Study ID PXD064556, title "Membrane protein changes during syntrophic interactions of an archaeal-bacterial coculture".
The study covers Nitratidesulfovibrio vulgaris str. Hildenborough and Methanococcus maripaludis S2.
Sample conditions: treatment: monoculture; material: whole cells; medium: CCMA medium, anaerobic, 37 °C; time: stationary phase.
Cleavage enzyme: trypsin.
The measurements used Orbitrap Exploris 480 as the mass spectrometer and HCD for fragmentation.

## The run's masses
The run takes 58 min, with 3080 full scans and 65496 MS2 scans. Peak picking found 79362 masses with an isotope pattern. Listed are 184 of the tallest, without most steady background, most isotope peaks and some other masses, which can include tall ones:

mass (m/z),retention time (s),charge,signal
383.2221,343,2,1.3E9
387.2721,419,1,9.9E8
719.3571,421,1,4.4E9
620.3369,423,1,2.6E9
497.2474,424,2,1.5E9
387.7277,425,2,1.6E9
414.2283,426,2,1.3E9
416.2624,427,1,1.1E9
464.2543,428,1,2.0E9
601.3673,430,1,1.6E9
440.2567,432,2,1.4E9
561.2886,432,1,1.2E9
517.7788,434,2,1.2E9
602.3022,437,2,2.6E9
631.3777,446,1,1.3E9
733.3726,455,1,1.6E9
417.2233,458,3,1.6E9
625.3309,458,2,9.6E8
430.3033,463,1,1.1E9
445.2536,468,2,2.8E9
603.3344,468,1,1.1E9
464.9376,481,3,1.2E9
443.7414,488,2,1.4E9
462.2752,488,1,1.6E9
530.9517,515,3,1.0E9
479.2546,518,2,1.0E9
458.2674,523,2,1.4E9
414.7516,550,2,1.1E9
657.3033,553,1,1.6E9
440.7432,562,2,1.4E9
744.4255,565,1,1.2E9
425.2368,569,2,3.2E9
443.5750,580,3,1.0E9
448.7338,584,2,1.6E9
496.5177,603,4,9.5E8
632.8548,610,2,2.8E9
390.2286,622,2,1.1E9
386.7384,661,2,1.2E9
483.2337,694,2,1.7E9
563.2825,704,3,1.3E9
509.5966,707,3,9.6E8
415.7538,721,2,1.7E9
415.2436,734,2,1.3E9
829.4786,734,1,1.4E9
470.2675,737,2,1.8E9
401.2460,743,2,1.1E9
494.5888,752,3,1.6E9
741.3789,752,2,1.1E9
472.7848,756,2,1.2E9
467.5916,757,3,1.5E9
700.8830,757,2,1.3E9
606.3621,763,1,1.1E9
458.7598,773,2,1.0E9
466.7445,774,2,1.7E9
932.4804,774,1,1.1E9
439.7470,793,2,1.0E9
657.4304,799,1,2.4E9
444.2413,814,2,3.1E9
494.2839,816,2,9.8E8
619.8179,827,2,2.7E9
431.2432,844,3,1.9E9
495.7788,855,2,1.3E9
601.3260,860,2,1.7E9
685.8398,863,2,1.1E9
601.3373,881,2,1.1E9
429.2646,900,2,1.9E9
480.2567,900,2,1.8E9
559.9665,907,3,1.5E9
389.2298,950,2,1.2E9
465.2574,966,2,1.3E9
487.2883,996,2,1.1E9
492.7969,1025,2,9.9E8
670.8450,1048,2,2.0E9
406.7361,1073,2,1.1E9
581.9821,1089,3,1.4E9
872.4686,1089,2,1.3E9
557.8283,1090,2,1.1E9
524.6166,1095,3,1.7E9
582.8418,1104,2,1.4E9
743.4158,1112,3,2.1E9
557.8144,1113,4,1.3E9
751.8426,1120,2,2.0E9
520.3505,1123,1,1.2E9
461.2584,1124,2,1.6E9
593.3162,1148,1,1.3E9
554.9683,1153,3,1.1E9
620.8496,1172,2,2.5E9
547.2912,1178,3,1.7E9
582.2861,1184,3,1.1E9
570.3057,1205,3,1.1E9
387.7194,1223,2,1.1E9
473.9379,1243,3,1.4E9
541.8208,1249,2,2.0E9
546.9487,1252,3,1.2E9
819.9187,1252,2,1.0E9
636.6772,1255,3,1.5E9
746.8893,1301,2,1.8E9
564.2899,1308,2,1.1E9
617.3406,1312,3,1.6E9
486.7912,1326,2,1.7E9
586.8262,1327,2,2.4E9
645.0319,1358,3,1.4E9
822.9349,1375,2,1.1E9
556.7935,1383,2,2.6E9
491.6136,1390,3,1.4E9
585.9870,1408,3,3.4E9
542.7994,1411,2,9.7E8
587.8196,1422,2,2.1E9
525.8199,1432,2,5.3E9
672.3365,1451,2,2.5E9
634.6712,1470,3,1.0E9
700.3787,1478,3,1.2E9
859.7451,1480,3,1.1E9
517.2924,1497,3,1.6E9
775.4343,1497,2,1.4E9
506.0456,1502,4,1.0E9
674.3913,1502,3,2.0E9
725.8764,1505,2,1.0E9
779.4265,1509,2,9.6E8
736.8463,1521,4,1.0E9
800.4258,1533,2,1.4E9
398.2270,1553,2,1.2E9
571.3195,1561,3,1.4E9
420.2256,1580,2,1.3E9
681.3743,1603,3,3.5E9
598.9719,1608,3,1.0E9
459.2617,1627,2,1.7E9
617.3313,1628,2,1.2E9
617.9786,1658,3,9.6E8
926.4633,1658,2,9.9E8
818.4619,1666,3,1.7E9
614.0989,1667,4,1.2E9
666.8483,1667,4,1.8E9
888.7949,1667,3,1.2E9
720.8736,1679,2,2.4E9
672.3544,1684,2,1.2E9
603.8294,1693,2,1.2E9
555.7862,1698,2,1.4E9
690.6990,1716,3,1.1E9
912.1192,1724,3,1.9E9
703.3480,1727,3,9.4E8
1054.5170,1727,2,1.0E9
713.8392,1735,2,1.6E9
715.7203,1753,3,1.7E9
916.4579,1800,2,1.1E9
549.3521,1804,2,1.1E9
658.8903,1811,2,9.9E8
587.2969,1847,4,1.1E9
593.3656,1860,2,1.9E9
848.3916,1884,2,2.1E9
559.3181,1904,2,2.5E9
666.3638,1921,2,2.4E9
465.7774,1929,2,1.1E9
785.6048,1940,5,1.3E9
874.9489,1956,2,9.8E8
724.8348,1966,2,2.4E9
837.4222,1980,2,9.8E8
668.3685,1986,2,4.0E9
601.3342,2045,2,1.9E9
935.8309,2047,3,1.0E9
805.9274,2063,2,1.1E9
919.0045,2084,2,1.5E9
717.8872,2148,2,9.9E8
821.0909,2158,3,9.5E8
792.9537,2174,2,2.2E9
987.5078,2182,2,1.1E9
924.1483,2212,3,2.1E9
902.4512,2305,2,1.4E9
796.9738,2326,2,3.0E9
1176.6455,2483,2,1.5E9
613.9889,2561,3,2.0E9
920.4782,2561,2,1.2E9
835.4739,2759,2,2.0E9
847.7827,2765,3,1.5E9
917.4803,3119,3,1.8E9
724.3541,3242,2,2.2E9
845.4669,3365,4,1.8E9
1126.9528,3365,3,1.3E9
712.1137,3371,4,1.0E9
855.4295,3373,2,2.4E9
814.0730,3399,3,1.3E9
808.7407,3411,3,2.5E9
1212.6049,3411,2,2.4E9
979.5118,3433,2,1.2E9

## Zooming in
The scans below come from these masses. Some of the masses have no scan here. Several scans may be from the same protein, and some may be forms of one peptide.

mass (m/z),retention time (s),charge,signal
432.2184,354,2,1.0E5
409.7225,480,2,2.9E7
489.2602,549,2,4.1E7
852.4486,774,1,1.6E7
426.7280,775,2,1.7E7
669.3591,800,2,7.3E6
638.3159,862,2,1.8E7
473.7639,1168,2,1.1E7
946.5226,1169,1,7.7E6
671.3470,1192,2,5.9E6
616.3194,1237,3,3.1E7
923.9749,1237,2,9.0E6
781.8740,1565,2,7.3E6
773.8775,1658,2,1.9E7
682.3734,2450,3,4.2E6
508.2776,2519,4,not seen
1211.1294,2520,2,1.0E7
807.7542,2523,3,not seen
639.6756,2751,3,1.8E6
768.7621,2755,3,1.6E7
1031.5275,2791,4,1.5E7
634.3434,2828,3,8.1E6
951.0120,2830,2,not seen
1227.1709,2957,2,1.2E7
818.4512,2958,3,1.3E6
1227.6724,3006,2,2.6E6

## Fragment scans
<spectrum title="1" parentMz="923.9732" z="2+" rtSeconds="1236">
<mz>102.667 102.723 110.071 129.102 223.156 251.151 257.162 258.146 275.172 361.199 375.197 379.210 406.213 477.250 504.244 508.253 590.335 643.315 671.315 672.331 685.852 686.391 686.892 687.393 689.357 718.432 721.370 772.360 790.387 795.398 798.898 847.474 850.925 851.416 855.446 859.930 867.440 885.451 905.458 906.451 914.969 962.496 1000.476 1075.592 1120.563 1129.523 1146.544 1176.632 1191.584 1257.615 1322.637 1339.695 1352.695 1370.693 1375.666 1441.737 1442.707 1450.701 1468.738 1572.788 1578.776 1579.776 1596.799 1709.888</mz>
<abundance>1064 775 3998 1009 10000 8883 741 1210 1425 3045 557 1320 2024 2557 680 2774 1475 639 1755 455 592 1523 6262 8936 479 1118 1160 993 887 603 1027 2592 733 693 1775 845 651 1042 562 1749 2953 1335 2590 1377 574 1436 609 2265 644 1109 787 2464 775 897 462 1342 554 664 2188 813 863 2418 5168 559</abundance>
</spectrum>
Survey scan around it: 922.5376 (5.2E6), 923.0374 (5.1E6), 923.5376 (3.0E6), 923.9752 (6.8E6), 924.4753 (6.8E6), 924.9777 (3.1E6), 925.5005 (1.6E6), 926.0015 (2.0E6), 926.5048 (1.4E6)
First choice: HIQEYTLDEKLAMQK
Est. probability: 50%
Other contenders: HIQEYTIDEKLAMQK, probability 50%
The sequence fits with Ile and with Leu.
From: 3-hydroxy-3-methylglutaryl coenzyme A reductase (hmgA, Q6M131)
Annotation (top candidate): 223.16 is a2; 251.15 is b2; 1596.80 is y13; 110.07 is imm. H; 361.20 is b3-H2O; 914.97 is parent-H2O++; 508.25 is b4; 847.47 is y7; 1000.48 is b8; 477.25 is y4; 1339.70 is y11; 1579.78 is y13-NH3; 1176.63 is y10; 1468.74 is y12; 406.21 is y3; 855.45 is y14++; 671.32 is b5; 590.34 is y5; 1129.52 is b9; 275.17 is y2; 1075.59 is y9; 1441.74 is b12; 962.50 is y8; 379.21 is b3; 258.15 is y2-NH3; 721.37 is b12++; 718.43 is y6; 1257.62 is b10; 885.45 is b7; 798.90 is y13++; 129.10 is y1-H2O; 772.36 is b6; 1370.69 is b11; 790.39 is y13-NH3++; 1578.78 is y13-H2O; 1572.79 is b13; 1352.70 is b11-H2O; 257.16 is y2-H2O; 850.93 is b14++; 867.44 is b7-H2O; 685.85 is b11++; 1709.89 is y14

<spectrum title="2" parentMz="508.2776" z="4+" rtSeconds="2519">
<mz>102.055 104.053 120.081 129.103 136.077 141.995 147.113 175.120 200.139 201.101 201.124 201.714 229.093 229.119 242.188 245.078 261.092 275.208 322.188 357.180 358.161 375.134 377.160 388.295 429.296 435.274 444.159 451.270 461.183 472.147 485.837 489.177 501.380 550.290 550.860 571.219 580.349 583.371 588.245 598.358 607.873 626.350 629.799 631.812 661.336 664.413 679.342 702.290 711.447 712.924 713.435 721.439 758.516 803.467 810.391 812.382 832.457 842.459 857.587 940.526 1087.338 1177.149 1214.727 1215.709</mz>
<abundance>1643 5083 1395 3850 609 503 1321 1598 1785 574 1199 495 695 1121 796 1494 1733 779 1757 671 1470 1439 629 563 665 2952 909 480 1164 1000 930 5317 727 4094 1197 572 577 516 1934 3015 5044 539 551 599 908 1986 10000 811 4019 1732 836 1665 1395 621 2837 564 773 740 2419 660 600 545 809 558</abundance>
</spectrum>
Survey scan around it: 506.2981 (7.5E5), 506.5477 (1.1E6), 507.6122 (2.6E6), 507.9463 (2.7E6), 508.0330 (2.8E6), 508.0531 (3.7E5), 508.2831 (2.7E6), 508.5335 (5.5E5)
First choice: MENNVNIDEIVEKLLKK isolated at M+1
Est. probability: 80%
Other contenders: MENNVN[Deamidated]IDEIVEKLLKK, probability 5%
A deamidated peptide is hard to tell from a heavier isotope of the unmodified one.
From: 3-hydroxy-3-methylglutaryl coenzyme A reductase (hmgA, Q6M131)
Annotation (top candidate): 489.18 is b4; 104.05 is imm. M; 607.87 is y10++; 129.10 is y1-H2O; 857.59 is y7; 664.41 is y11++; 588.25 is b5; 261.09 is b2; 712.92 is y12-NH3++; 721.44 is y12++; 102.06 is imm. E; 358.16 is int. IDE; 375.13 is b3; 758.52 is y6; 147.11 is y1; 461.18 is a4; 472.15 is b4-NH3; 485.84 is y8++; 702.29 is b6; 1214.73 is y10; 275.21 is y2; 501.38 is y4; 429.30 is y7++; 940.53 is y16-H2O++; 571.22 is b5-NH3; 388.30 is y3

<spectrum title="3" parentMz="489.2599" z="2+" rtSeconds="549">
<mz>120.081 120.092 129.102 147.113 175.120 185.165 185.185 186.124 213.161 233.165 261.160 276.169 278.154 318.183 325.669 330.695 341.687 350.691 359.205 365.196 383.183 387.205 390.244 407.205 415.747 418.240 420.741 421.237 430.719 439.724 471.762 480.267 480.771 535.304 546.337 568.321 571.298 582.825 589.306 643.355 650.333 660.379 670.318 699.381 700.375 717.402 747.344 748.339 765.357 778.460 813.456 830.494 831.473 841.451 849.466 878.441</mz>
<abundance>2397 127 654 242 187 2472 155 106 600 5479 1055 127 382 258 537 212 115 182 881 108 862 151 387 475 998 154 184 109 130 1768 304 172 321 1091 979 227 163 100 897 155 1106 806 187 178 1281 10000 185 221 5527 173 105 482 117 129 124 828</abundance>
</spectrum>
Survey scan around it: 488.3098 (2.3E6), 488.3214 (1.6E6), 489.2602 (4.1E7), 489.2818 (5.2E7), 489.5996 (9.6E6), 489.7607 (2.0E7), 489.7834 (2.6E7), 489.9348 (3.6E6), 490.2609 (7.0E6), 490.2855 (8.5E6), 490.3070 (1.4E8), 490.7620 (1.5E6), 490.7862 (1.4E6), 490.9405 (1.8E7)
First choice: VIDDKMTR
Est. probability: 99%
From: 3-hydroxy-3-methylglutaryl coenzyme A reductase (hmgA, Q6M131)
Annotation: 765.36 is y6; 185.17 is a2; 439.72 is y7++; 650.33 is y5; 535.30 is y4; 383.18 is y6++; 878.44 is y7; 213.16 is b2; 325.67 is y5++; 407.21 is y3; 748.34 is y6-NH3; 175.12 is y1; 747.34 is y6-H2O; 430.72 is y7-H2O++; 276.17 is y2
Likely co-fragmented peptide: FIGNGVSRK, 2+, precursor 489.28. Ions: 147.11 is y1; 261.16 is b2; 318.18 is b3; 390.24 is y3; 546.34 is y5; 660.38 is y6; 717.40 is y7

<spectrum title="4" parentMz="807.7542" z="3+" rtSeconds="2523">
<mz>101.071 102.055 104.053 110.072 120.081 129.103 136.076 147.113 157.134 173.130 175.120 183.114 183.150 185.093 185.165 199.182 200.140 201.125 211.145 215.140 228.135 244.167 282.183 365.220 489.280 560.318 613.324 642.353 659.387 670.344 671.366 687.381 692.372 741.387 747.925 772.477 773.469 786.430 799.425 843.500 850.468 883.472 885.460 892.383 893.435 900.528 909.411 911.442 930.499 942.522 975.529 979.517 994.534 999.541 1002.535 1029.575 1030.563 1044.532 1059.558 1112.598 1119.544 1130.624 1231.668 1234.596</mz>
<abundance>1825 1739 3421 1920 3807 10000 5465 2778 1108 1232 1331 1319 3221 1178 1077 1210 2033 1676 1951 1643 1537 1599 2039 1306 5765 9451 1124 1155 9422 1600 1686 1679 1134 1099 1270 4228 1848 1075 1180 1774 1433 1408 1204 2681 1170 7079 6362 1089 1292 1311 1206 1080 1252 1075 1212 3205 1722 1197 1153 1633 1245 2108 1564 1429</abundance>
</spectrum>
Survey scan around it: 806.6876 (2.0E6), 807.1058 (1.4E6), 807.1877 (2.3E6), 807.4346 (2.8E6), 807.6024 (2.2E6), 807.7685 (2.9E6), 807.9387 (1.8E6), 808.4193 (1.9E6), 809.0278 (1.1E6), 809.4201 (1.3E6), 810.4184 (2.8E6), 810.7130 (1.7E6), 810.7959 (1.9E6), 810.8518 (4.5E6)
First choice: YAQGEFNVPLATTEGALVASINR
Est. probability: 99%
From: 3-hydroxy-3-methylglutaryl coenzyme A reductase (hmgA, Q6M131)
Annotation: 560.32 is y5; 659.39 is y6; 900.53 is y9; 909.41 is b8; 489.28 is y4; 136.08 is imm. Y; 772.48 is y7; 120.08 is imm. F; 183.15 is int. PL-CO; 1029.58 is y10; 892.38 is b8-NH3; 1130.62 is y11; 282.18 is int. PLA; 200.14 is int. IN-CO; 211.15 is int. PL; 101.07 is imm. Q; 843.50 is y8; 102.06 is imm. E; 201.13 is int. SI; 1112.60 is y11-H2O; 1231.67 is y12; 228.14 is int. IN; 175.12 is y1; 183.11 is int. SI-H2O; 747.93 is y15-H2O++; 1119.54 is b10; 173.13 is int. SI-CO; 642.35 is y6-NH3; 613.32 is int. PLATTE

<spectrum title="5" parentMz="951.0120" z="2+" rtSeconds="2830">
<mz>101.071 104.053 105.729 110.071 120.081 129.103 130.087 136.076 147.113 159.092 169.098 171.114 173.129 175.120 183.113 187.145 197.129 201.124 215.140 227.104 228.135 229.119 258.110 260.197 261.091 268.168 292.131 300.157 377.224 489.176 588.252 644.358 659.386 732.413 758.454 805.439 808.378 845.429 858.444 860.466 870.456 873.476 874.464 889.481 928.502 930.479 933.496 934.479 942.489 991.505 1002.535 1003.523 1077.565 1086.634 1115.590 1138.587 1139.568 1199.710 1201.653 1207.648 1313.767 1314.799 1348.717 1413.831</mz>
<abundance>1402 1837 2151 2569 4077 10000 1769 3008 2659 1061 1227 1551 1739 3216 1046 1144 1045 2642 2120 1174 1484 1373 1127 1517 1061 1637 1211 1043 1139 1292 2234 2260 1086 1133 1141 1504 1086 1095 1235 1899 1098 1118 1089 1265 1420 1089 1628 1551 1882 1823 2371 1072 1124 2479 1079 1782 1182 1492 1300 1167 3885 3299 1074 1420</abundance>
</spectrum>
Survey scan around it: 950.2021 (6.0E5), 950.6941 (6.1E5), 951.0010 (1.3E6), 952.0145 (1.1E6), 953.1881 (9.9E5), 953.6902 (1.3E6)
First choice: MENNVNIDEIVEKLLK
Est. probability: 90%
From: 3-hydroxy-3-methylglutaryl coenzyme A reductase (hmgA, Q6M131)
Annotation: 129.10 is y1-H2O; 1313.77 is y11; 147.11 is y1; 1086.63 is y9; 942.49 is parent-NH3++; 104.05 is imm. M; 130.09 is y1-NH3; 260.20 is y2; 489.18 is b4; 261.09 is b2

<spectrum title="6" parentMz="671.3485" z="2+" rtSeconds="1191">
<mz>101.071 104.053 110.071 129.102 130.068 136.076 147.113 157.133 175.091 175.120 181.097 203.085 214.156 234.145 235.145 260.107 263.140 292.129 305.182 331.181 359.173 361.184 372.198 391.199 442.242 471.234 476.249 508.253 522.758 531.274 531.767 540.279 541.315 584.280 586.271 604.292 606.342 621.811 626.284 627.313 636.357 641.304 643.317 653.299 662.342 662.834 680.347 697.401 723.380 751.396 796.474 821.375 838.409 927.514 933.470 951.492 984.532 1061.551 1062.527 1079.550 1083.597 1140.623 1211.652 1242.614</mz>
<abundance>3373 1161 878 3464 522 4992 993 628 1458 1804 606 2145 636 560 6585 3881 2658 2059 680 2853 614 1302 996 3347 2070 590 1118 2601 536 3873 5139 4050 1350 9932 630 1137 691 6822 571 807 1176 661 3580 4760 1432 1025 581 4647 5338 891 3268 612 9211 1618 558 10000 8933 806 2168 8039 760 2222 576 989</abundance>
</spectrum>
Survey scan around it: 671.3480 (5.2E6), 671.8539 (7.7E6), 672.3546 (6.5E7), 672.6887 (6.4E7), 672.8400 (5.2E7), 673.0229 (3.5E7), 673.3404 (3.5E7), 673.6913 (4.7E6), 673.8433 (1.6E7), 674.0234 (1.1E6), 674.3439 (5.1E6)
First choice: VYQLDSKFGER
Est. probability: 99%
From: 3-hydroxy-3-methylglutaryl coenzyme A reductase (hmgA, Q6M131)
Annotation: 951.49 is y8; 838.41 is y7; 1079.55 is y9; 621.81 is y10++; 235.15 is a2; 723.38 is y6; 531.77 is y9-NH3++; 136.08 is imm. Y; 540.28 is y9++; 531.27 is y9-H2O++; 101.07 is imm. Q; 391.20 is b3; 263.14 is b2; 508.25 is y4; 1062.53 is y9-NH3; 292.13 is int. YQ; 175.12 is y1; 662.34 is parent-H2O++; 361.18 is y3; 476.25 is y8++; 662.83 is parent-NH3++; 1242.61 is y10; 821.38 is y7-NH3

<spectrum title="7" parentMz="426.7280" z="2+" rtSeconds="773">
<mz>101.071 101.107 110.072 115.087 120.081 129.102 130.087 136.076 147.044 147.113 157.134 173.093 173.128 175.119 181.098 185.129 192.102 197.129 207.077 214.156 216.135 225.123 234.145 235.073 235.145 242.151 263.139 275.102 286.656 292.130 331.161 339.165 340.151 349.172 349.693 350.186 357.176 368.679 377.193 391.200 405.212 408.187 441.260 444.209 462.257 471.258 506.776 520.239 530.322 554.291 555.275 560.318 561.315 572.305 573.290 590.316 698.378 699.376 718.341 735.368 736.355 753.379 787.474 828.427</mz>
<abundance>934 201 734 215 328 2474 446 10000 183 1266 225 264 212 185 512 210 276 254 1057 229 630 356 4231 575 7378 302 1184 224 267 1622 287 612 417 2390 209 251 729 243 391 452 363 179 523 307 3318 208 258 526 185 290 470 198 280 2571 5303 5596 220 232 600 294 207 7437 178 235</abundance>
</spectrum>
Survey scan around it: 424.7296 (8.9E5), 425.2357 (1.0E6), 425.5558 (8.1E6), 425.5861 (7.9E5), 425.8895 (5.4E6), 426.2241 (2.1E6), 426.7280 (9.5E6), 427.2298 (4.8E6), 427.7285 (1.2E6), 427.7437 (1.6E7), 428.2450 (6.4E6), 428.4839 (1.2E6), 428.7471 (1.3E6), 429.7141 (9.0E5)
Against scan 6, the neutral mass is about 489.24 Da lighter. The peaks in common include that scan's b2 and b3. Shifted by that mass: that scan's y6 to 234.15 (y2 here), y7 to 349.17 (y3 here), y8 to 462.26 (y4 here), y9 to 590.32 (y5 here), y10 to 753.38 (y6 here).
First choice: VYQLDSK
Est. probability: 99%
From: 3-hydroxy-3-methylglutaryl coenzyme A reductase (hmgA, Q6M131)
Annotation: 136.08 is imm. Y; 753.38 is y6; 235.15 is a2; 590.32 is y5; 573.29 is y5-NH3; 234.15 is y2; 462.26 is y4; 572.31 is y5-H2O; 129.10 is y1-H2O; 349.17 is y3; 292.13 is int. YQ; 147.11 is y1; 263.14 is b2; 101.07 is imm. Q; 357.18 is int. QLD; 216.14 is y2-H2O; 520.24 is int. YQLD; 391.20 is b3; 130.09 is y1-NH3; 377.19 is y6++; 405.21 is int. YQL; 444.21 is int. QLDS; 242.15 is int. QL; 735.37 is y6-H2O; 331.16 is y3-H2O; 286.66 is y5-H2O++; 368.68 is y6-NH3++; 214.16 is int. QL-CO; 736.36 is y6-NH3; 101.11 is imm. K

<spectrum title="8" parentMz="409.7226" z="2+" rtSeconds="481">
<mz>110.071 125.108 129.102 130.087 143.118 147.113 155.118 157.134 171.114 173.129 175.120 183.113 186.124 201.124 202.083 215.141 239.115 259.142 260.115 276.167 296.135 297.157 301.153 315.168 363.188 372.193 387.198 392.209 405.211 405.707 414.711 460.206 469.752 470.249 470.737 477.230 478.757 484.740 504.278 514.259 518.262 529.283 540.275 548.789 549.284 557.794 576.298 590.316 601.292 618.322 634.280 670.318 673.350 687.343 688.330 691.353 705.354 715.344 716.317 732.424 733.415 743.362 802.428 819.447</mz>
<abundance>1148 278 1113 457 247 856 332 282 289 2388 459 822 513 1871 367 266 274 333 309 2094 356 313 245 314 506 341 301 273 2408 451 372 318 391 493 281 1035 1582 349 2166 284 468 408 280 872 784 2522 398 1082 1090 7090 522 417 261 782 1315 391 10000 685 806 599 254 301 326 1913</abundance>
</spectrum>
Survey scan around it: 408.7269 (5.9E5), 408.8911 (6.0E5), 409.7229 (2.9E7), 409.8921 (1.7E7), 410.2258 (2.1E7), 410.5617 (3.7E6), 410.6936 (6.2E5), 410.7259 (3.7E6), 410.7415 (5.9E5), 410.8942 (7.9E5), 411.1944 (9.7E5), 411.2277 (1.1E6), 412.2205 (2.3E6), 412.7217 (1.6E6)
First choice: LSNVETR
Est. probability: 50%
Other contenders: ISNVETR, probability 50%
The sequence fits with Ile and with Leu.
From: 3-hydroxy-3-methylglutaryl coenzyme A reductase (hmgA, Q6M131)
Annotation (top candidate): 705.35 is y6; 618.32 is y5; 405.21 is y3; 173.13 is a2; 504.28 is y4; 276.17 is y2; 201.12 is b2; 688.33 is y6-NH3; 601.29 is y5-NH3; 183.11 is b2-H2O; 687.34 is y6-H2O; 175.12 is y1; 202.08 is int. SN; 259.14 is y2-NH3; 315.17 is b3; 297.16 is b3-H2O; 387.20 is y3-H2O; 301.15 is y5-NH3++

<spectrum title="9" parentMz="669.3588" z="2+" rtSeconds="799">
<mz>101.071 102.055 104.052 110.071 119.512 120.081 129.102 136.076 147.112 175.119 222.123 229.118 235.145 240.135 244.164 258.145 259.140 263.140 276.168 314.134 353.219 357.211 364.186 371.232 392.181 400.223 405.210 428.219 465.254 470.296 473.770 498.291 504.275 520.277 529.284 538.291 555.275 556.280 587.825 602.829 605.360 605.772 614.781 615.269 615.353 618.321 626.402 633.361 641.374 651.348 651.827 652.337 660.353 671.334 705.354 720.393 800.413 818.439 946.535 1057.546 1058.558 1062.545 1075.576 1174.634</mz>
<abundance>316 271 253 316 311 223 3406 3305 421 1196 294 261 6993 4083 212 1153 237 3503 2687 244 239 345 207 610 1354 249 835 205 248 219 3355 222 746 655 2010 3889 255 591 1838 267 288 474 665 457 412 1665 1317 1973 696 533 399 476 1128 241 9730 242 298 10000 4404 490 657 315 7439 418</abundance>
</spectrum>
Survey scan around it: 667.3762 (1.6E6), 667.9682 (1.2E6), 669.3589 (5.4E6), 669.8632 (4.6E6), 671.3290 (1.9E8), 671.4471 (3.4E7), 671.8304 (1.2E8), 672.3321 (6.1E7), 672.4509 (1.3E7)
First choice: YVEKLSNVETR
Est. probability: 50%
Other contenders: YVEKISNVETR, probability 50%
The sequence fits with Ile and with Leu.
From: 3-hydroxy-3-methylglutaryl coenzyme A reductase (hmgA, Q6M131)
Annotation (top candidate): 818.44 is y7; 705.35 is y6; 1075.58 is y9; 235.15 is a2; 946.54 is y8; 240.14 is int. EK-H2O; 538.29 is y9++; 263.14 is b2; 473.77 is y8++; 136.08 is imm. Y; 276.17 is y2; 529.28 is y9-H2O++; 633.36 is b5; 587.83 is y10++; 618.32 is y5; 392.18 is b3; 175.12 is y1; 258.15 is int. EK; 660.35 is parent-H2O++; 405.21 is y3; 504.28 is y4; 1058.56 is y9-NH3; 520.28 is b4; 371.23 is int. EKL; 1174.63 is y10; 615.35 is b5-H2O; 357.21 is int. VEK; 1062.55 is b9; 102.06 is imm. E; 229.12 is int. VE; 465.25 is y8-NH3++; 720.39 is b6; 353.22 is int. EKL-H2O; 259.14 is y2-NH3; 470.30 is int. VEKL; 364.19 is a3

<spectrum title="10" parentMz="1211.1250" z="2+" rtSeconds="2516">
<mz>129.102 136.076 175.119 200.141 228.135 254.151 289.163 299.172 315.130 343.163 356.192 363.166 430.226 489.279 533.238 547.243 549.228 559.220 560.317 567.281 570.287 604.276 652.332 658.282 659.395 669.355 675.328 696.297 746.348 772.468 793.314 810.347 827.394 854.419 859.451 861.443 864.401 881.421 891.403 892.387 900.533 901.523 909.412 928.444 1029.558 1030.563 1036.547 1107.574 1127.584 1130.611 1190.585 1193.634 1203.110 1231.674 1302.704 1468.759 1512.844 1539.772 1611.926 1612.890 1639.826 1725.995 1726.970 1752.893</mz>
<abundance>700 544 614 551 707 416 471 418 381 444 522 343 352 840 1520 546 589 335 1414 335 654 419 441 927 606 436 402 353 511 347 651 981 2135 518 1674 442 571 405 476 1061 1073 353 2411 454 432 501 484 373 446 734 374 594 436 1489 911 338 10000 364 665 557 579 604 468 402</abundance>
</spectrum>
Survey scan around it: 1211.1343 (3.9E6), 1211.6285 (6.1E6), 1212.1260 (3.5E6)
Same neutral mass as scan 4, in a different charge state and at about the same time. Recurring here: that scan's y4, y5, y6, y7, y9, y10, y11 and y12.
First choice: YAQGEFNVPLATTEGALVASINR
Est. probability: 99%
From: 3-hydroxy-3-methylglutaryl coenzyme A reductase (hmgA, Q6M131)
Annotation: 1512.84 is y15; 909.41 is b8; 1231.67 is y12; 560.32 is y5; 900.53 is y9; 892.39 is b8-NH3; 810.35 is b7; 1302.70 is y13; 489.28 is y4; 1130.61 is y11; 228.14 is int. IN; 1611.93 is y16; 793.31 is b7-NH3; 175.12 is y1; 659.40 is y6; 549.23 is b5; 200.14 is int. IN-CO; 136.08 is imm. Y; 1030.56 is y10 13C; 891.40 is b8-H2O; 289.16 is y2; 1029.56 is y10; 881.42 is a8; 315.13 is int. QGE; 1190.59 is b11; 696.30 is b6; 772.47 is y7; 363.17 is b3

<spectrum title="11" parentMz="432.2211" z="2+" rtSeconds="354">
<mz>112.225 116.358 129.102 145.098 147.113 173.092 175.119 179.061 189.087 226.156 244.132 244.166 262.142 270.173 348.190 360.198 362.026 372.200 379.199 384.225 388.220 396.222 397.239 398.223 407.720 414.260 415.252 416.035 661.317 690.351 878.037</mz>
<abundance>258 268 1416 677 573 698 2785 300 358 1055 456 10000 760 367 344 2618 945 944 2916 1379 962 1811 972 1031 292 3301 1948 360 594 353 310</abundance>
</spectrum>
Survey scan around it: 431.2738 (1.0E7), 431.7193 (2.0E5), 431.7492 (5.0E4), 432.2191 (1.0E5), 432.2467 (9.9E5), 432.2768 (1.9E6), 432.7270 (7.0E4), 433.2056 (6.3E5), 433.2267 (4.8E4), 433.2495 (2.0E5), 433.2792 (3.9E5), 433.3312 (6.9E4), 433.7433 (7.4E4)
First choice: unidentified

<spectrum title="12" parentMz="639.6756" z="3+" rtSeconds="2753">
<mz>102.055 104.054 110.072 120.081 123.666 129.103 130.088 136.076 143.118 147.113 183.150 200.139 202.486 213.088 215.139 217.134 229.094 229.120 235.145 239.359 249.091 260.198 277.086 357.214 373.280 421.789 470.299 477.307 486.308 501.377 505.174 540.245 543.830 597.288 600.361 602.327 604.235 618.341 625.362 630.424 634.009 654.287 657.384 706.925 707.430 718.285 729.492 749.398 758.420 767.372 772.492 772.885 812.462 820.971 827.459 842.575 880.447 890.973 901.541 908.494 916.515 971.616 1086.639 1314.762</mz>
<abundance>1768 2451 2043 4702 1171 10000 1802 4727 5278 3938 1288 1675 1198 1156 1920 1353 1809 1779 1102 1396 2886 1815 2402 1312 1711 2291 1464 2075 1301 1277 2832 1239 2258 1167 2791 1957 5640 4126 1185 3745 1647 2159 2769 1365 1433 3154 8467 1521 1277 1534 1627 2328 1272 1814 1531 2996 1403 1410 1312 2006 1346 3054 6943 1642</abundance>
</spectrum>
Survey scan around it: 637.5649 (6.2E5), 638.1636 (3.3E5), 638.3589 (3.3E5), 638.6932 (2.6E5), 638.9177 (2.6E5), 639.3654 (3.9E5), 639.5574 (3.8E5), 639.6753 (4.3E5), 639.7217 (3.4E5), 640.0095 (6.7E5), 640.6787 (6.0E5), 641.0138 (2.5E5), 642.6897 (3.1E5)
Relative to scan 5, this peptide measures about 16.00 Da heavier. The peaks in common include that scan's y1, y2 and y9. Shifted by that mass: scan 5's b2 to 277.09, b4 to 505.17.
First choice: M[Oxidation]ENNVNIDEIVEKLLK
Est. probability: 99%
From: 3-hydroxy-3-methylglutaryl coenzyme A reductase (hmgA, Q6M131)
Annotation: 129.10 is y1-H2O; 729.49 is y6; 1086.64 is y9; 604.24 is b5; 618.34 is parent-CH4SO+++; 147.11 is y1; 630.42 is y5; 718.29 is b6; 971.62 is y8; 842.58 is y7; 249.09 is a2; 505.17 is b4; 600.36 is y10++; 657.38 is y11++; 104.05 is imm. M; 277.09 is b2; 421.79 is y7++; 543.83 is y9++; 654.29 is b6-CH4SO; 477.31 is y8-H2O++; 260.20 is y2; 820.97 is y14++; 229.09 is int. NN; 130.09 is y1-NH3; 229.12 is int. ID; 102.06 is imm. E; 373.28 is y3; 767.37 is b7-CH4SO; 470.30 is int. IVEK; 707.43 is y12++ 13C; 706.93 is y12++; 357.21 is int. VEK; 486.31 is y8++; 501.38 is y4; 812.46 is y14-NH3++; 540.25 is b5-CH4SO; 213.09 is b2-CH4SO

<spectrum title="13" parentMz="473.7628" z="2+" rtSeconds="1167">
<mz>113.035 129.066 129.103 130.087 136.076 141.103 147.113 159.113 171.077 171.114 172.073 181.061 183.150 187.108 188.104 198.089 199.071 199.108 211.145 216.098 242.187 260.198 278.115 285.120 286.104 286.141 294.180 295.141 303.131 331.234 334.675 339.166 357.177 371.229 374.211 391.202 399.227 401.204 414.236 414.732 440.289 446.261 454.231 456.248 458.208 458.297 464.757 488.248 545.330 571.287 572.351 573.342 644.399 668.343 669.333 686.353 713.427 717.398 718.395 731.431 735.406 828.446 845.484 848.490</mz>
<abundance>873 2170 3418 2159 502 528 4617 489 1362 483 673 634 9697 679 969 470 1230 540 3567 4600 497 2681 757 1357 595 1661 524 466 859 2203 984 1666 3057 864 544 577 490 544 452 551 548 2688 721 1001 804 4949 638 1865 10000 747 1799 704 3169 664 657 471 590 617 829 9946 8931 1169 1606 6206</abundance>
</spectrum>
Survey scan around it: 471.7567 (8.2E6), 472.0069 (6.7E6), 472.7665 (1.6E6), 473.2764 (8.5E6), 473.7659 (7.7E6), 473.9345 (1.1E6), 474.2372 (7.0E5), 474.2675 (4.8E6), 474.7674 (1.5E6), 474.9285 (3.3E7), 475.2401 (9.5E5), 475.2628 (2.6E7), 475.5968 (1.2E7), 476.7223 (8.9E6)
First choice: TNSVVDALK
Est. probability: 90%
From: 3-hydroxy-3-methylglutaryl coenzyme A reductase (hmgA, Q6M131)
Annotation: 545.33 is y5; 731.43 is y7; 147.11 is y1; 216.10 is b2; 129.10 is y1-H2O; 644.40 is y6; 446.26 is y4; 260.20 is y2; 331.23 is y3; 130.09 is y1-NH3; 286.14 is int. VDA; 285.12 is b3-H2O; 199.07 is b2-NH3; 828.45 is y8-NH3; 188.10 is a2; 303.13 is b3; 187.11 is int. SV; 464.76 is parent-H2O++; 286.10 is b3-NH3; 713.43 is y7-H2O; 401.20 is int. SVVD; 242.19 is y2-H2O; 399.23 is int. VDAL; 159.11 is int. SV-CO; 198.09 is b2-H2O; 414.24 is y8-H2O++

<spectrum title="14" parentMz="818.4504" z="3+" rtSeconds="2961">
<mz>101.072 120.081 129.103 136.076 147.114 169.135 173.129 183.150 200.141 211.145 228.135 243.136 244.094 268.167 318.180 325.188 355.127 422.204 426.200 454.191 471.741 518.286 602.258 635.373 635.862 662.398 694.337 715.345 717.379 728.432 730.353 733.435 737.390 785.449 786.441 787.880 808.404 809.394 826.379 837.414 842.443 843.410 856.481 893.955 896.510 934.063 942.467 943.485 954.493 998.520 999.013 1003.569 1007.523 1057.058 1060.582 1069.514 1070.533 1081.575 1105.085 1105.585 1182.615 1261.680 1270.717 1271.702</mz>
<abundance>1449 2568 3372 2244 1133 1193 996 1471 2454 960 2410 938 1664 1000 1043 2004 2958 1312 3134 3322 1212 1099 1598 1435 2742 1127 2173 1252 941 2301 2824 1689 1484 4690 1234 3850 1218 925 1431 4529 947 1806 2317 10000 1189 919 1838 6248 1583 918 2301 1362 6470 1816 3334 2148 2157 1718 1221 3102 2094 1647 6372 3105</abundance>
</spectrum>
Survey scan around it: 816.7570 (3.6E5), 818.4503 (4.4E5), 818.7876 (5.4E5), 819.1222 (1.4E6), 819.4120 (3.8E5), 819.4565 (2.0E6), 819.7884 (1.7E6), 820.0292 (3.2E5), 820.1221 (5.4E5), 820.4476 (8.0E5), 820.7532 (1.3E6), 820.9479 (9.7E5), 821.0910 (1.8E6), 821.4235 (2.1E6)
First choice: NIENMIGAVQIPLGFAGPISINGK
Est. probability: 99%
From: 3-hydroxy-3-methylglutaryl coenzyme A reductase (hmgA, Q6M131)
Annotation: 1270.72 is y13; 785.45 is y8; 129.10 is y1-H2O; 1060.58 is y11; 454.19 is b4-NH3; 1105.59 is y22-NH3++ 13C; 635.86 is y13++; 120.08 is imm. F; 200.14 is a2; 228.14 is b2; 856.48 is y9; 728.43 is y7; 1070.53 is b10; 942.47 is b9; 843.41 is b8; 602.26 is b5; 101.07 is imm. Q; 826.38 is b8-NH3; 1003.57 is y10; 715.35 is b6; 1105.09 is y22-NH3++; 147.11 is y1; 518.29 is y5; 318.18 is y3; 268.17 is int. PLG
Likely co-fragmented peptide: QHLLGLAYQGLNADNLVIDFIK, 3+, precursor 819.12. Ions: 635.37 is y5; 662.40 is b6; 733.44 is b7; 1081.58 is b10; 1261.68 is y11

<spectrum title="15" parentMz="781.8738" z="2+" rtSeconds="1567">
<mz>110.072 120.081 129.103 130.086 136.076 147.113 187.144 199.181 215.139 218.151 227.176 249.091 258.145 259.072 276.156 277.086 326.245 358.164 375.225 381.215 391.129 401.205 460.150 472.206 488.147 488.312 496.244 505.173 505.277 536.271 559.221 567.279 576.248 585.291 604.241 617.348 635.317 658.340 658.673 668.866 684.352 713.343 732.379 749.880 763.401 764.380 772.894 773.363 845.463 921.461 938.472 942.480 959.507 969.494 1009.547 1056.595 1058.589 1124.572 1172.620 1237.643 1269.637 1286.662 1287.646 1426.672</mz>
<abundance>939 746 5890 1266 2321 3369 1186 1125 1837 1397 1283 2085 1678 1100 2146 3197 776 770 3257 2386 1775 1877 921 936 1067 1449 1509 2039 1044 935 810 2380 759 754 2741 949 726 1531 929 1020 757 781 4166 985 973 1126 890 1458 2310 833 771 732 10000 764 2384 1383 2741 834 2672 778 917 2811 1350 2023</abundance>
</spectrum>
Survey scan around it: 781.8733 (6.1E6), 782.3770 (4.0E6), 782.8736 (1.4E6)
Against scan 12, the neutral mass is about 354.27 Da lighter. Recurring here: that scan's b2, b4, b5 and y1. Shifted by that mass: that scan's y5 to 276.16 (y2 here), y6 to 375.23 (y3 here), y7 to 488.31 (y4 here), y8 to 617.35 (y5 here), y9 to 732.38 (y6 here).
First choice: M[Oxidation]ENNVNIDEIVEK
Est. probability: 99%
From: 3-hydroxy-3-methylglutaryl coenzyme A reductase (hmgA, Q6M131)
Annotation: 959.51 is y8; 129.10 is y1-H2O; 732.38 is y6; 147.11 is y1; 375.23 is y3; 277.09 is b2; 1286.66 is y11; 604.24 is b5; 1172.62 is y10; 845.46 is y7; 276.16 is y2; 249.09 is a2; 505.17 is b4; 391.13 is b3; 258.15 is y2-H2O; 773.36 is parent-NH3++; 488.31 is y4; 130.09 is y1-NH3; 259.07 is b2-H2O; 488.15 is b4-NH3; 749.88 is parent-CH4SO++; 617.35 is y5; 472.21 is int. NIDE; 1269.64 is y11-NH3; 358.16 is int. IDE; 576.25 is a5; 942.48 is y8-NH3; 635.32 is y11-NH3++

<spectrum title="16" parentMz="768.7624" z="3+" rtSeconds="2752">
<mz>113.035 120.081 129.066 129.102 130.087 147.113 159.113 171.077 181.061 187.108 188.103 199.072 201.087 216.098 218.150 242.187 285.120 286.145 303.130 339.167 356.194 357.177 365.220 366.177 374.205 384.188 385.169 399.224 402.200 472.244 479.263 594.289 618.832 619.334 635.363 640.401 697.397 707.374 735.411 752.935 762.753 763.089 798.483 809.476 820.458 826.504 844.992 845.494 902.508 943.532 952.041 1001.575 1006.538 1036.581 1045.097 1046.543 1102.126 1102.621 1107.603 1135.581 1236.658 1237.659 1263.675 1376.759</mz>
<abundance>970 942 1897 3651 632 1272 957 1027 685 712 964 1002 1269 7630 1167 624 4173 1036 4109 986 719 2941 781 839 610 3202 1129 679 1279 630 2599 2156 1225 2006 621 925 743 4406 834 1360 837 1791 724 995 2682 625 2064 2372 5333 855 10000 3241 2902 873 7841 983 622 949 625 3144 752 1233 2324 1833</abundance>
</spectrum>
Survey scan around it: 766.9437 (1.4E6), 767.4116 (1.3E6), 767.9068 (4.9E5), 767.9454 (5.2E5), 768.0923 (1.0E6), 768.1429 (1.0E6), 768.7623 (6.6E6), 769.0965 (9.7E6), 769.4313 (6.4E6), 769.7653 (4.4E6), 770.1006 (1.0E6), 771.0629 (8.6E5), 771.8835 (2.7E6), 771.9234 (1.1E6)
Relative to scan 13, this peptide measures about 1357.75 Da heavier. Shared peaks include scan 13's b2, b3 and y1.
First choice: TNSVVDALKLKEWILDNFAK
Est. probability: 99%
From: 3-hydroxy-3-methylglutaryl coenzyme A reductase (hmgA, Q6M131)
Annotation: 952.04 is y16++; 1045.10 is y18++; 216.10 is b2; 902.51 is y15++; 707.37 is y6; 285.12 is b3-H2O; 303.13 is b3; 129.10 is y1-H2O; 1001.58 is y17++; 384.19 is b4-H2O; 1135.58 is y9; 1006.54 is y8; 820.46 is y7; 479.26 is y4; 845.49 is y14++ 13C; 1263.68 is y10; 594.29 is y5; 844.99 is y14++; 1376.76 is y11; 763.09 is parent-NH3+++; 752.94 is y12++; 402.20 is b4; 147.11 is y1; 218.15 is y2; 385.17 is b4-NH3; 199.07 is b2-NH3; 809.48 is y13++; 188.10 is a2; 159.11 is int. SV-CO; 120.08 is imm. F; 1036.58 is y18-NH3++; 943.53 is y16-NH3++; 762.75 is parent-H2O+++; 365.22 is y3; 187.11 is int. SV; 399.22 is int. VDAL; 130.09 is y1-NH3; 242.19 is int. LK; 374.21 is a4

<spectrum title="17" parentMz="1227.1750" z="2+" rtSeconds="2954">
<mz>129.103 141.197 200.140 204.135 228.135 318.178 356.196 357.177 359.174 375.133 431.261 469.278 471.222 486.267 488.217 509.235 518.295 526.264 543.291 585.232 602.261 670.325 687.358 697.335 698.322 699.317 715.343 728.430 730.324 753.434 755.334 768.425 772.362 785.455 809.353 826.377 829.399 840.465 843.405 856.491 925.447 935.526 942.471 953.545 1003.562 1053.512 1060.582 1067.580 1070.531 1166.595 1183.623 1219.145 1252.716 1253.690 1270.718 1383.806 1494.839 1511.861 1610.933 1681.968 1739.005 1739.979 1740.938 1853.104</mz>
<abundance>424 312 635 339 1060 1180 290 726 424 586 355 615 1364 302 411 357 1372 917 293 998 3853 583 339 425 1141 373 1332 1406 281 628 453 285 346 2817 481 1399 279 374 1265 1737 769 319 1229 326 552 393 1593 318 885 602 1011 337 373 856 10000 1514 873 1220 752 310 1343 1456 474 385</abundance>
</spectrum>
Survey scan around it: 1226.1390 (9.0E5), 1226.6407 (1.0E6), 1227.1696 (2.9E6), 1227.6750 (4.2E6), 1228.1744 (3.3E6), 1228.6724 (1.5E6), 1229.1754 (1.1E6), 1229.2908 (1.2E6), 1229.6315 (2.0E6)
The same neutral mass as scan 14, in a different charge state and at about the same time. Shared peaks include that scan's y3, y5, y7, y8, y9, y10, y11 and y13.
First choice: NIENMIGAVQIPLGFAGPISINGK
Est. probability: 99%
From: 3-hydroxy-3-methylglutaryl coenzyme A reductase (hmgA, Q6M131)
Annotation: 1270.72 is y13; 602.26 is b5; 785.46 is y8; 856.49 is y9; 1060.58 is y11; 1383.81 is y14; 728.43 is y7; 826.38 is b8-NH3; 518.30 is y5; 471.22 is b4; 715.34 is b6; 843.41 is b8; 942.47 is b9; 1511.86 is y15; 318.18 is y3; 698.32 is b6-NH3; 228.14 is b2; 1183.62 is b11; 585.23 is b5-NH3; 1070.53 is b10; 1494.84 is y15-NH3; 1253.69 is y13-NH3; 925.45 is b9-NH3; 1610.93 is y16; 357.18 is b3; 200.14 is a2; 1166.60 is b11-NH3; 375.13 is int. ENM; 1003.56 is y10; 755.33 is b7-NH3; 697.34 is b6-H2O; 129.10 is y1-H2O; 359.17 is int. NMI; 488.22 is int. IENM; 1053.51 is b10-NH3; 1252.72 is y13-H2O; 431.26 is y4; 772.36 is b7; 204.14 is y2; 1681.97 is y17; 543.29 is int. PLGFAG; 356.20 is int. GAVQ; 768.43 is y8-NH3

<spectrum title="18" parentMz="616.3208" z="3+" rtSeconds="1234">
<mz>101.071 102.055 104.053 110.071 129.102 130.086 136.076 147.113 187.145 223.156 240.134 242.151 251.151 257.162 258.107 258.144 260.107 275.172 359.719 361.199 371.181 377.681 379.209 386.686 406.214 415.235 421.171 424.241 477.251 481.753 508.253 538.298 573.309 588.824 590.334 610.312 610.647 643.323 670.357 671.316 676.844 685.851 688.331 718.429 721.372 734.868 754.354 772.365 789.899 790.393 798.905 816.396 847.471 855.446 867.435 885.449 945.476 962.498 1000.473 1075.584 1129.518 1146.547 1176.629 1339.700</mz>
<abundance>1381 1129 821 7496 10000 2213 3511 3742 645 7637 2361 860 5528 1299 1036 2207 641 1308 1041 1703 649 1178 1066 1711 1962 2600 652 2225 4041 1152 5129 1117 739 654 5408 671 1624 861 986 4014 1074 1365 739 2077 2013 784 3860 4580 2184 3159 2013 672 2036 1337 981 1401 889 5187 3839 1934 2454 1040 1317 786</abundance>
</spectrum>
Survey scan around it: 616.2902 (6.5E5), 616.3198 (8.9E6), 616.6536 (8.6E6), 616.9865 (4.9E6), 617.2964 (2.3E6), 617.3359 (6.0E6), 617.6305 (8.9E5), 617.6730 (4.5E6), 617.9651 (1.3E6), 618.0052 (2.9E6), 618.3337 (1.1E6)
First choice: HIQEYTLDEKLAMQK
Est. probability: 50%
Other contenders: HIQEYTIDEKLAMQK, probability 50%
The sequence fits with Ile and with Leu.
From: 3-hydroxy-3-methylglutaryl coenzyme A reductase (hmgA, Q6M131)
Annotation (top candidate): 129.10 is y1-H2O; 223.16 is a2; 110.07 is imm. H; 251.15 is b2; 590.33 is y5; 962.50 is y8; 508.25 is b4; 772.37 is b6; 477.25 is y4; 671.32 is b5; 754.35 is b6-H2O; 1000.47 is b8; 147.11 is y1; 136.08 is imm. Y; 790.39 is y13-NH3++; 415.24 is y7-H2O++; 1129.52 is b9; 424.24 is y7++; 130.09 is y1-NH3; 258.14 is y2-NH3; 789.90 is y13-H2O++; 718.43 is y6; 847.47 is y7; 721.37 is b12++; 798.91 is y13++; 406.21 is y3; 1075.58 is y9; 386.69 is b6++; 361.20 is b3-H2O; 610.65 is parent-NH3+++; 885.45 is b7; 101.07 is imm. Q; 685.85 is b11++; 855.45 is y14++; 1176.63 is y10; 275.17 is y2; 257.16 is y2-H2O; 377.68 is b6-H2O++; 481.75 is y8++; 102.06 is imm. E; 538.30 is y9++; 676.84 is b11-H2O++; 379.21 is b3; 359.72 is y6++; 258.11 is int. QE; 670.36 is y11++; 867.44 is b7-H2O; 945.48 is y8-NH3; 643.32 is a5; 242.15 is int. IQ; 104.05 is imm. M; 1339.70 is y11; 734.87 is y12++; 573.31 is y5-NH3; 610.31 is parent-H2O+++; 588.82 is y10++; 421.17 is int. QEY; 260.11 is int. MQ

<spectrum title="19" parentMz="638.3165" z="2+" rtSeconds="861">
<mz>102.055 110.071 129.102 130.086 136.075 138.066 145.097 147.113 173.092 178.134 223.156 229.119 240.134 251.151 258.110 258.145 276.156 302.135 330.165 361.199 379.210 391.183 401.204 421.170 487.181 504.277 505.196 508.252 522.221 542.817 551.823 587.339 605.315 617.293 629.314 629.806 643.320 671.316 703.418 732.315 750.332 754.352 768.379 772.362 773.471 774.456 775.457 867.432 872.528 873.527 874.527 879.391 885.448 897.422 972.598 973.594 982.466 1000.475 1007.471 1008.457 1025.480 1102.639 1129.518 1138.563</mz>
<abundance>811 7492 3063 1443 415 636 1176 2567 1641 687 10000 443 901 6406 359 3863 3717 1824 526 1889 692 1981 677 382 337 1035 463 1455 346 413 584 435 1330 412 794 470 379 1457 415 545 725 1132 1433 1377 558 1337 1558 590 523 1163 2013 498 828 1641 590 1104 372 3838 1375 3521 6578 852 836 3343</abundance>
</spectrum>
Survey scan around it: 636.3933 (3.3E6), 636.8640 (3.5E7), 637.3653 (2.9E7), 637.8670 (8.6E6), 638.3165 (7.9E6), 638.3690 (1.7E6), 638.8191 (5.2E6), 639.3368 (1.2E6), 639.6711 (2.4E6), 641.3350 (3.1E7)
First choice: HIQEYTLDEK
Est. probability: 50%
Other contenders: HIQEYTIDEK, probability 50%
The sequence fits with Ile and with Leu.
From: 3-hydroxy-3-methylglutaryl coenzyme A reductase (hmgA, Q6M131)
Annotation (top candidate): 223.16 is a2; 110.07 is imm. H; 1025.48 is y8; 251.15 is b2; 258.15 is y2-H2O; 1000.48 is b8; 276.16 is y2; 1008.46 is y8-NH3; 1138.56 is y9; 129.10 is y1-H2O; 147.11 is y1; 391.18 is y3; 361.20 is b3-H2O; 897.42 is y7; 671.32 is b5; 508.25 is b4; 130.09 is y1-NH3; 768.38 is y6; 772.36 is b6; 1007.47 is y8-H2O; 605.32 is y5; 754.35 is b6-H2O; 1129.52 is b9; 885.45 is b7; 102.06 is imm. E; 629.31 is parent-H2O++; 379.21 is b3; 867.43 is b7-H2O; 330.17 is int. TLD; 629.81 is parent-NH3++; 229.12 is int. LD; 136.08 is imm. Y; 421.17 is int. QEY; 643.32 is a5; 982.47 is b8-H2O; 258.11 is int. QE; 522.22 is int. QEYT

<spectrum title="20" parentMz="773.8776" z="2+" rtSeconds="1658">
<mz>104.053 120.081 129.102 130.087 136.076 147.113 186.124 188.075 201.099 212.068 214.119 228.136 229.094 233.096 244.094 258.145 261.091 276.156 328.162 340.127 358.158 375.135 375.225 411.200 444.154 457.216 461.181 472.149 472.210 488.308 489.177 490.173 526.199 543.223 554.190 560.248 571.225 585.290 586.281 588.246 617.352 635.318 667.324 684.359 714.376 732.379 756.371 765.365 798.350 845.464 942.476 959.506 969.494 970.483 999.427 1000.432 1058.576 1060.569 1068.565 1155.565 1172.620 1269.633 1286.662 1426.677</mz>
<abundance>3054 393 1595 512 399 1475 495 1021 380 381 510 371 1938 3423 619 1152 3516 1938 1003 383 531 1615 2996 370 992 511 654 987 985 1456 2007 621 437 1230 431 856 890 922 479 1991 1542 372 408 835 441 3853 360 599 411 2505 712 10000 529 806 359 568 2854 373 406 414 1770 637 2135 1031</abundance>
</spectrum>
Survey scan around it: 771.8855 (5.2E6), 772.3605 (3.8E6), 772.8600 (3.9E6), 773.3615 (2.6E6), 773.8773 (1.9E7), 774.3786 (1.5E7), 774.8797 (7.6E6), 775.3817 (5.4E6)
Against scan 15, the neutral mass is about 15.99 Da lighter. Shared peaks include scan 15's y3, y4, y5, y6, y7, y8, y10 and y11. Shifted by that mass: scan 15's b2 to 261.09, b3 to 375.14, b4 to 489.18, b5 to 588.25.
First choice: MENNVNIDEIVEK
Est. probability: 99%
From: 3-hydroxy-3-methylglutaryl coenzyme A reductase (hmgA, Q6M131)
Annotation: 959.51 is y8; 732.38 is y6; 261.09 is b2; 233.10 is a2; 104.05 is imm. M; 375.23 is y3; 1058.58 is y9; 845.46 is y7; 1286.66 is y11; 489.18 is b4; 588.25 is b5; 229.09 is int. NN; 276.16 is y2; 1172.62 is y10; 375.14 is b3; 129.10 is y1-H2O; 617.35 is y5; 147.11 is y1; 488.31 is y4; 258.15 is y2-H2O; 328.16 is int. NNV; 472.15 is b4-NH3; 571.23 is b5-NH3; 560.25 is a5; 942.48 is y8-NH3; 461.18 is a4; 1269.63 is y11-NH3; 244.09 is int. EN; 765.37 is parent-NH3++; 130.09 is y1-NH3; 214.12 is int. NV; 186.12 is int. NV-CO; 798.35 is b7-NH3; 201.10 is int. NN-CO; 635.32 is y11-NH3++; 228.14 is int. NI

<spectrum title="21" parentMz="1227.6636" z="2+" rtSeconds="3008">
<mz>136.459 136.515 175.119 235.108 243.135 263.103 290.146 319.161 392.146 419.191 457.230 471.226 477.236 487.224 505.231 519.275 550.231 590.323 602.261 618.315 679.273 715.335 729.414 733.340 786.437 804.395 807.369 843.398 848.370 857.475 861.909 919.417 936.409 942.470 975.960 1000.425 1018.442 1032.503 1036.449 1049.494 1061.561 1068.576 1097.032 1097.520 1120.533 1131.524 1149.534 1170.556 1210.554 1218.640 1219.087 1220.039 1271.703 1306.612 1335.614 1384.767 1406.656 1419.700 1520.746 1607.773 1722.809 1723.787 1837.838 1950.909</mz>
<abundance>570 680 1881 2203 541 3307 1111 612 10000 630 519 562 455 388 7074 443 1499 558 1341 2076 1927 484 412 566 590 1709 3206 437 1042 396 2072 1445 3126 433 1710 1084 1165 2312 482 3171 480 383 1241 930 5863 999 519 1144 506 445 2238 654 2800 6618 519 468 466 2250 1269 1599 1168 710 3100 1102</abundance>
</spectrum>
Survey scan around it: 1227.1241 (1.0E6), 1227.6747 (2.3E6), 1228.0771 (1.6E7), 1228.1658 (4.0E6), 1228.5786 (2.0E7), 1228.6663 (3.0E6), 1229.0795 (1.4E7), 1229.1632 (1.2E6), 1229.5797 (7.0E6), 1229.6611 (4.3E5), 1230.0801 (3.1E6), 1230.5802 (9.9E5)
Compared with scan 17, the neutral mass is about 0.98 Da heavier. Shared peaks include scan 17's b4, b5, b6, b8 and b9. Shifted by that mass: that scan's y3 to 319.16, y5 to 519.28, y7 to 729.41, y8 to 786.44, y9 to 857.48.
First choice: NIENMIGAVQIPLGFAGPISIN[Deamidated]GK
Est. probability: 60%
From: 3-hydroxy-3-methylglutaryl coenzyme A reductase (hmgA, Q6M131), if the peptide is right
Annotation: 1271.70 is y13; 602.26 is b5; 319.16 is y3; 786.44 is y8; 471.23 is b4; 715.34 is b6; 1061.56 is y11; 1384.77 is y14; 1218.64 is parent-H2O++; 519.28 is y5; 843.40 is b8; 942.47 is b9; 729.41 is y7; 857.48 is y9

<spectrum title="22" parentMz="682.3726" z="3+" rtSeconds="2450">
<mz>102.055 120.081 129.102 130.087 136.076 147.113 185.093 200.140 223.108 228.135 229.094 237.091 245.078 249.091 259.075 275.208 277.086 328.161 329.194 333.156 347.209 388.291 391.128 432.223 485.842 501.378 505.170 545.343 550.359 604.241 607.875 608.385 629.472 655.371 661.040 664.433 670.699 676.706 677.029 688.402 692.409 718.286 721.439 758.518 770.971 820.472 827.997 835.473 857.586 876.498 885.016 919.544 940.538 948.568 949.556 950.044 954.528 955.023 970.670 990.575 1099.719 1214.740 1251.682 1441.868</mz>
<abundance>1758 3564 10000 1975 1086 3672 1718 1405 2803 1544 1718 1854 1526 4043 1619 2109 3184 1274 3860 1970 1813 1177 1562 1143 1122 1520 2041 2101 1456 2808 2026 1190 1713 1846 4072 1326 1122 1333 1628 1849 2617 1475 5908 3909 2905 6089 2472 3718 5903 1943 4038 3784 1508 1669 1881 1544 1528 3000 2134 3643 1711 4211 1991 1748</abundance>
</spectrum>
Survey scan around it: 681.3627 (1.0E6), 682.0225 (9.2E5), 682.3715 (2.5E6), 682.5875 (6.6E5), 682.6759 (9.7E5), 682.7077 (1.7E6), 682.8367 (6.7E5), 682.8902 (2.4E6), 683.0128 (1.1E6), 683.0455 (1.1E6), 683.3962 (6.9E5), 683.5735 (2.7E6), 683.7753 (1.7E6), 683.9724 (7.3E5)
Against scan 12, this peptide measures about 128.09 Da heavier. Shared peaks include that scan's b2, b4, b5, b6 and y1. Shifted by that mass: that scan's y2 to 388.29 (y3 here), y3 to 501.38 (y4 here), y4 to 629.47 (y5 here), y5 to 758.52 (y6 here), y6 to 857.59 (y7 here).
First choice: M[Oxidation]ENNVNIDEIVEKLLKK
Est. probability: 99%
From: 3-hydroxy-3-methylglutaryl coenzyme A reductase (hmgA, Q6M131)
Annotation: 129.10 is y1-H2O; 721.44 is y12++; 857.59 is y7; 1214.74 is y10; 661.04 is parent-CH4SO+++; 249.09 is a2; 885.02 is y15++; 758.52 is y6; 147.11 is y1; 277.09 is b2; 770.97 is y13++; 604.24 is b5; 828.00 is y14++; 970.67 is y8; 275.21 is y2; 505.17 is b4; 607.88 is y10++; 130.09 is y1-NH3; 876.50 is y15-NH3++; 102.06 is imm. E; 1441.87 is y12; 229.09 is int. NN; 629.47 is y5; 1099.72 is y9; 259.08 is b2-H2O; 391.13 is b3; 245.08 is int. DE; 501.38 is y4; 940.54 is y16-H2O++; 718.29 is b6; 550.36 is y9++; 676.71 is parent-NH3+++; 328.16 is int. NNV; 388.29 is y3; 485.84 is y8++
Likely co-fragmented peptide: IGGFAVQFGLLSR, 2+, precursor 682.89. Ions: 228.14 is b3; 545.34 is y5; 692.41 is y6; 820.47 is y7; 919.54 is y8; 990.58 is y9; 1251.68 is y12

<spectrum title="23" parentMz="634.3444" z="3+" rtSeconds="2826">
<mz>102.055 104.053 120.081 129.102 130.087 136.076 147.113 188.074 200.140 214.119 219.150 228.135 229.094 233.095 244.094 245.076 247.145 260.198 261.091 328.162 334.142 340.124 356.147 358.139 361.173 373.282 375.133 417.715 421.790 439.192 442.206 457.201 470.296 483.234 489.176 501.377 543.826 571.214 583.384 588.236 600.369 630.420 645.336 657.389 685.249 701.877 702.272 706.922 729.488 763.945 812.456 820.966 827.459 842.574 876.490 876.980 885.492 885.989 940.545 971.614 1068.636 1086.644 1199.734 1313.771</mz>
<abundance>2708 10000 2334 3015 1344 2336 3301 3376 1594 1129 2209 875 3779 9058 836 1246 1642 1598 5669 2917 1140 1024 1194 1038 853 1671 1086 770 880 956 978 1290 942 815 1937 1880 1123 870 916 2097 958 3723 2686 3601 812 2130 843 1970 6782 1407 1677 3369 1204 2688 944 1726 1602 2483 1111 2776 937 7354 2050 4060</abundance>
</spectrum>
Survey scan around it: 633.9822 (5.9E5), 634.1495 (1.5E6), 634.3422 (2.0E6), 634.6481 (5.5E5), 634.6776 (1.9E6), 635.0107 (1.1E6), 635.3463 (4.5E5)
Same neutral mass as scan 5, at another charge and at about the same time. Recurring here: that scan's b2, b4, y1, y2, y9 and y11.
First choice: MENNVNIDEIVEKLLK
Est. probability: 99%
From: 3-hydroxy-3-methylglutaryl coenzyme A reductase (hmgA, Q6M131)
Annotation: 104.05 is imm. M; 233.10 is a2; 1086.64 is y9; 729.49 is y6; 261.09 is b2; 1313.77 is y11; 229.09 is int. NN; 630.42 is y5; 657.39 is y11++; 820.97 is y14++; 147.11 is y1; 129.10 is y1-H2O; 328.16 is int. NNV; 971.61 is y8; 102.06 is imm. E; 842.57 is y7; 885.99 is y15++ 13C; 1199.73 is y10; 706.92 is y12++; 489.18 is b4; 501.38 is y4; 876.98 is y15-NH3++; 812.46 is y14-NH3++; 373.28 is y3; 885.49 is y15++; 260.20 is y2; 200.14 is int. NI-CO; 763.95 is y13++; 130.09 is y1-NH3; 457.20 is int. ENNV; 245.08 is int. DE; 214.12 is int. NV; 543.83 is y9++; 375.13 is b3; 358.14 is int. ENN; 340.12 is int. ENN-H2O; 442.21 is int. NNVN; 600.37 is y10++; 876.49 is y15-H2O++; 470.30 is int. IVEK; 1068.64 is y9-H2O; 421.79 is y7++; 228.14 is int. NI; 571.21 is b5-NH3; 244.09 is int. EN

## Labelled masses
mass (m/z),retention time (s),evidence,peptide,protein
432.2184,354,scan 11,unlabelled,-
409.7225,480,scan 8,LSNVETR (I or L uncertain),hmgA
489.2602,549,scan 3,VIDDKMTR,hmgA
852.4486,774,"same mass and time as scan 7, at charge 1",VYQLDSK,hmgA
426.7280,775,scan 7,VYQLDSK,hmgA
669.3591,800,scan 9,YVEKLSNVETR (I or L uncertain),hmgA
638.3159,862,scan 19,HIQEYTLDEK (I or L uncertain),hmgA
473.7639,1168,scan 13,TNSVVDALK,hmgA
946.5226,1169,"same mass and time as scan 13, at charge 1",TNSVVDALK,hmgA
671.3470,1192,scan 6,VYQLDSKFGER,hmgA
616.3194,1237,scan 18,HIQEYTLDEKLAMQK (I or L uncertain),hmgA
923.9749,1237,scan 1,HIQEYTLDEKLAMQK (I or L uncertain),hmgA
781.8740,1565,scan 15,M[Oxidation]ENNVNIDEIVEK,hmgA
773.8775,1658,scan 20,MENNVNIDEIVEK,hmgA
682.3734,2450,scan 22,M[Oxidation]ENNVNIDEIVEKLLKK,hmgA
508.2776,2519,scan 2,MENNVNIDEIVEKLLKK isolated at M+1 (uncertain),hmgA
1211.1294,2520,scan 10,YAQGEFNVPLATTEGALVASINR,hmgA
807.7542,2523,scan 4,YAQGEFNVPLATTEGALVASINR,hmgA
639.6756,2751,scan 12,M[Oxidation]ENNVNIDEIVEKLLK,hmgA
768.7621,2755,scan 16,TNSVVDALKLKEWILDNFAK,hmgA
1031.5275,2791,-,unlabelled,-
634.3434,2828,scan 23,MENNVNIDEIVEKLLK,hmgA
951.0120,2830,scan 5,MENNVNIDEIVEKLLK,hmgA
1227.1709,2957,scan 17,NIENMIGAVQIPLGFAGPISINGK,hmgA
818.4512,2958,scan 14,NIENMIGAVQIPLGFAGPISINGK,hmgA
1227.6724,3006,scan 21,NIENMIGAVQIPLGFAGPISIN[Deamidated]GK (uncertain),"hmgA, if the peptide is right"

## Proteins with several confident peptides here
- Scans 1, 2, 3, 4, 5, 6, 7, 8, 9, 10, 12, 13, 14, 15, 16, 17, 18, 19, 20, 22 and 23: 14 peptides of 3-hydroxy-3-methylglutaryl coenzyme A reductase (hmgA, Q6M131). These scans cover residues 1-17, 21-31, 40-112, 127-134 and 140-159 of its 408 residues. Scan 21 may belong here too.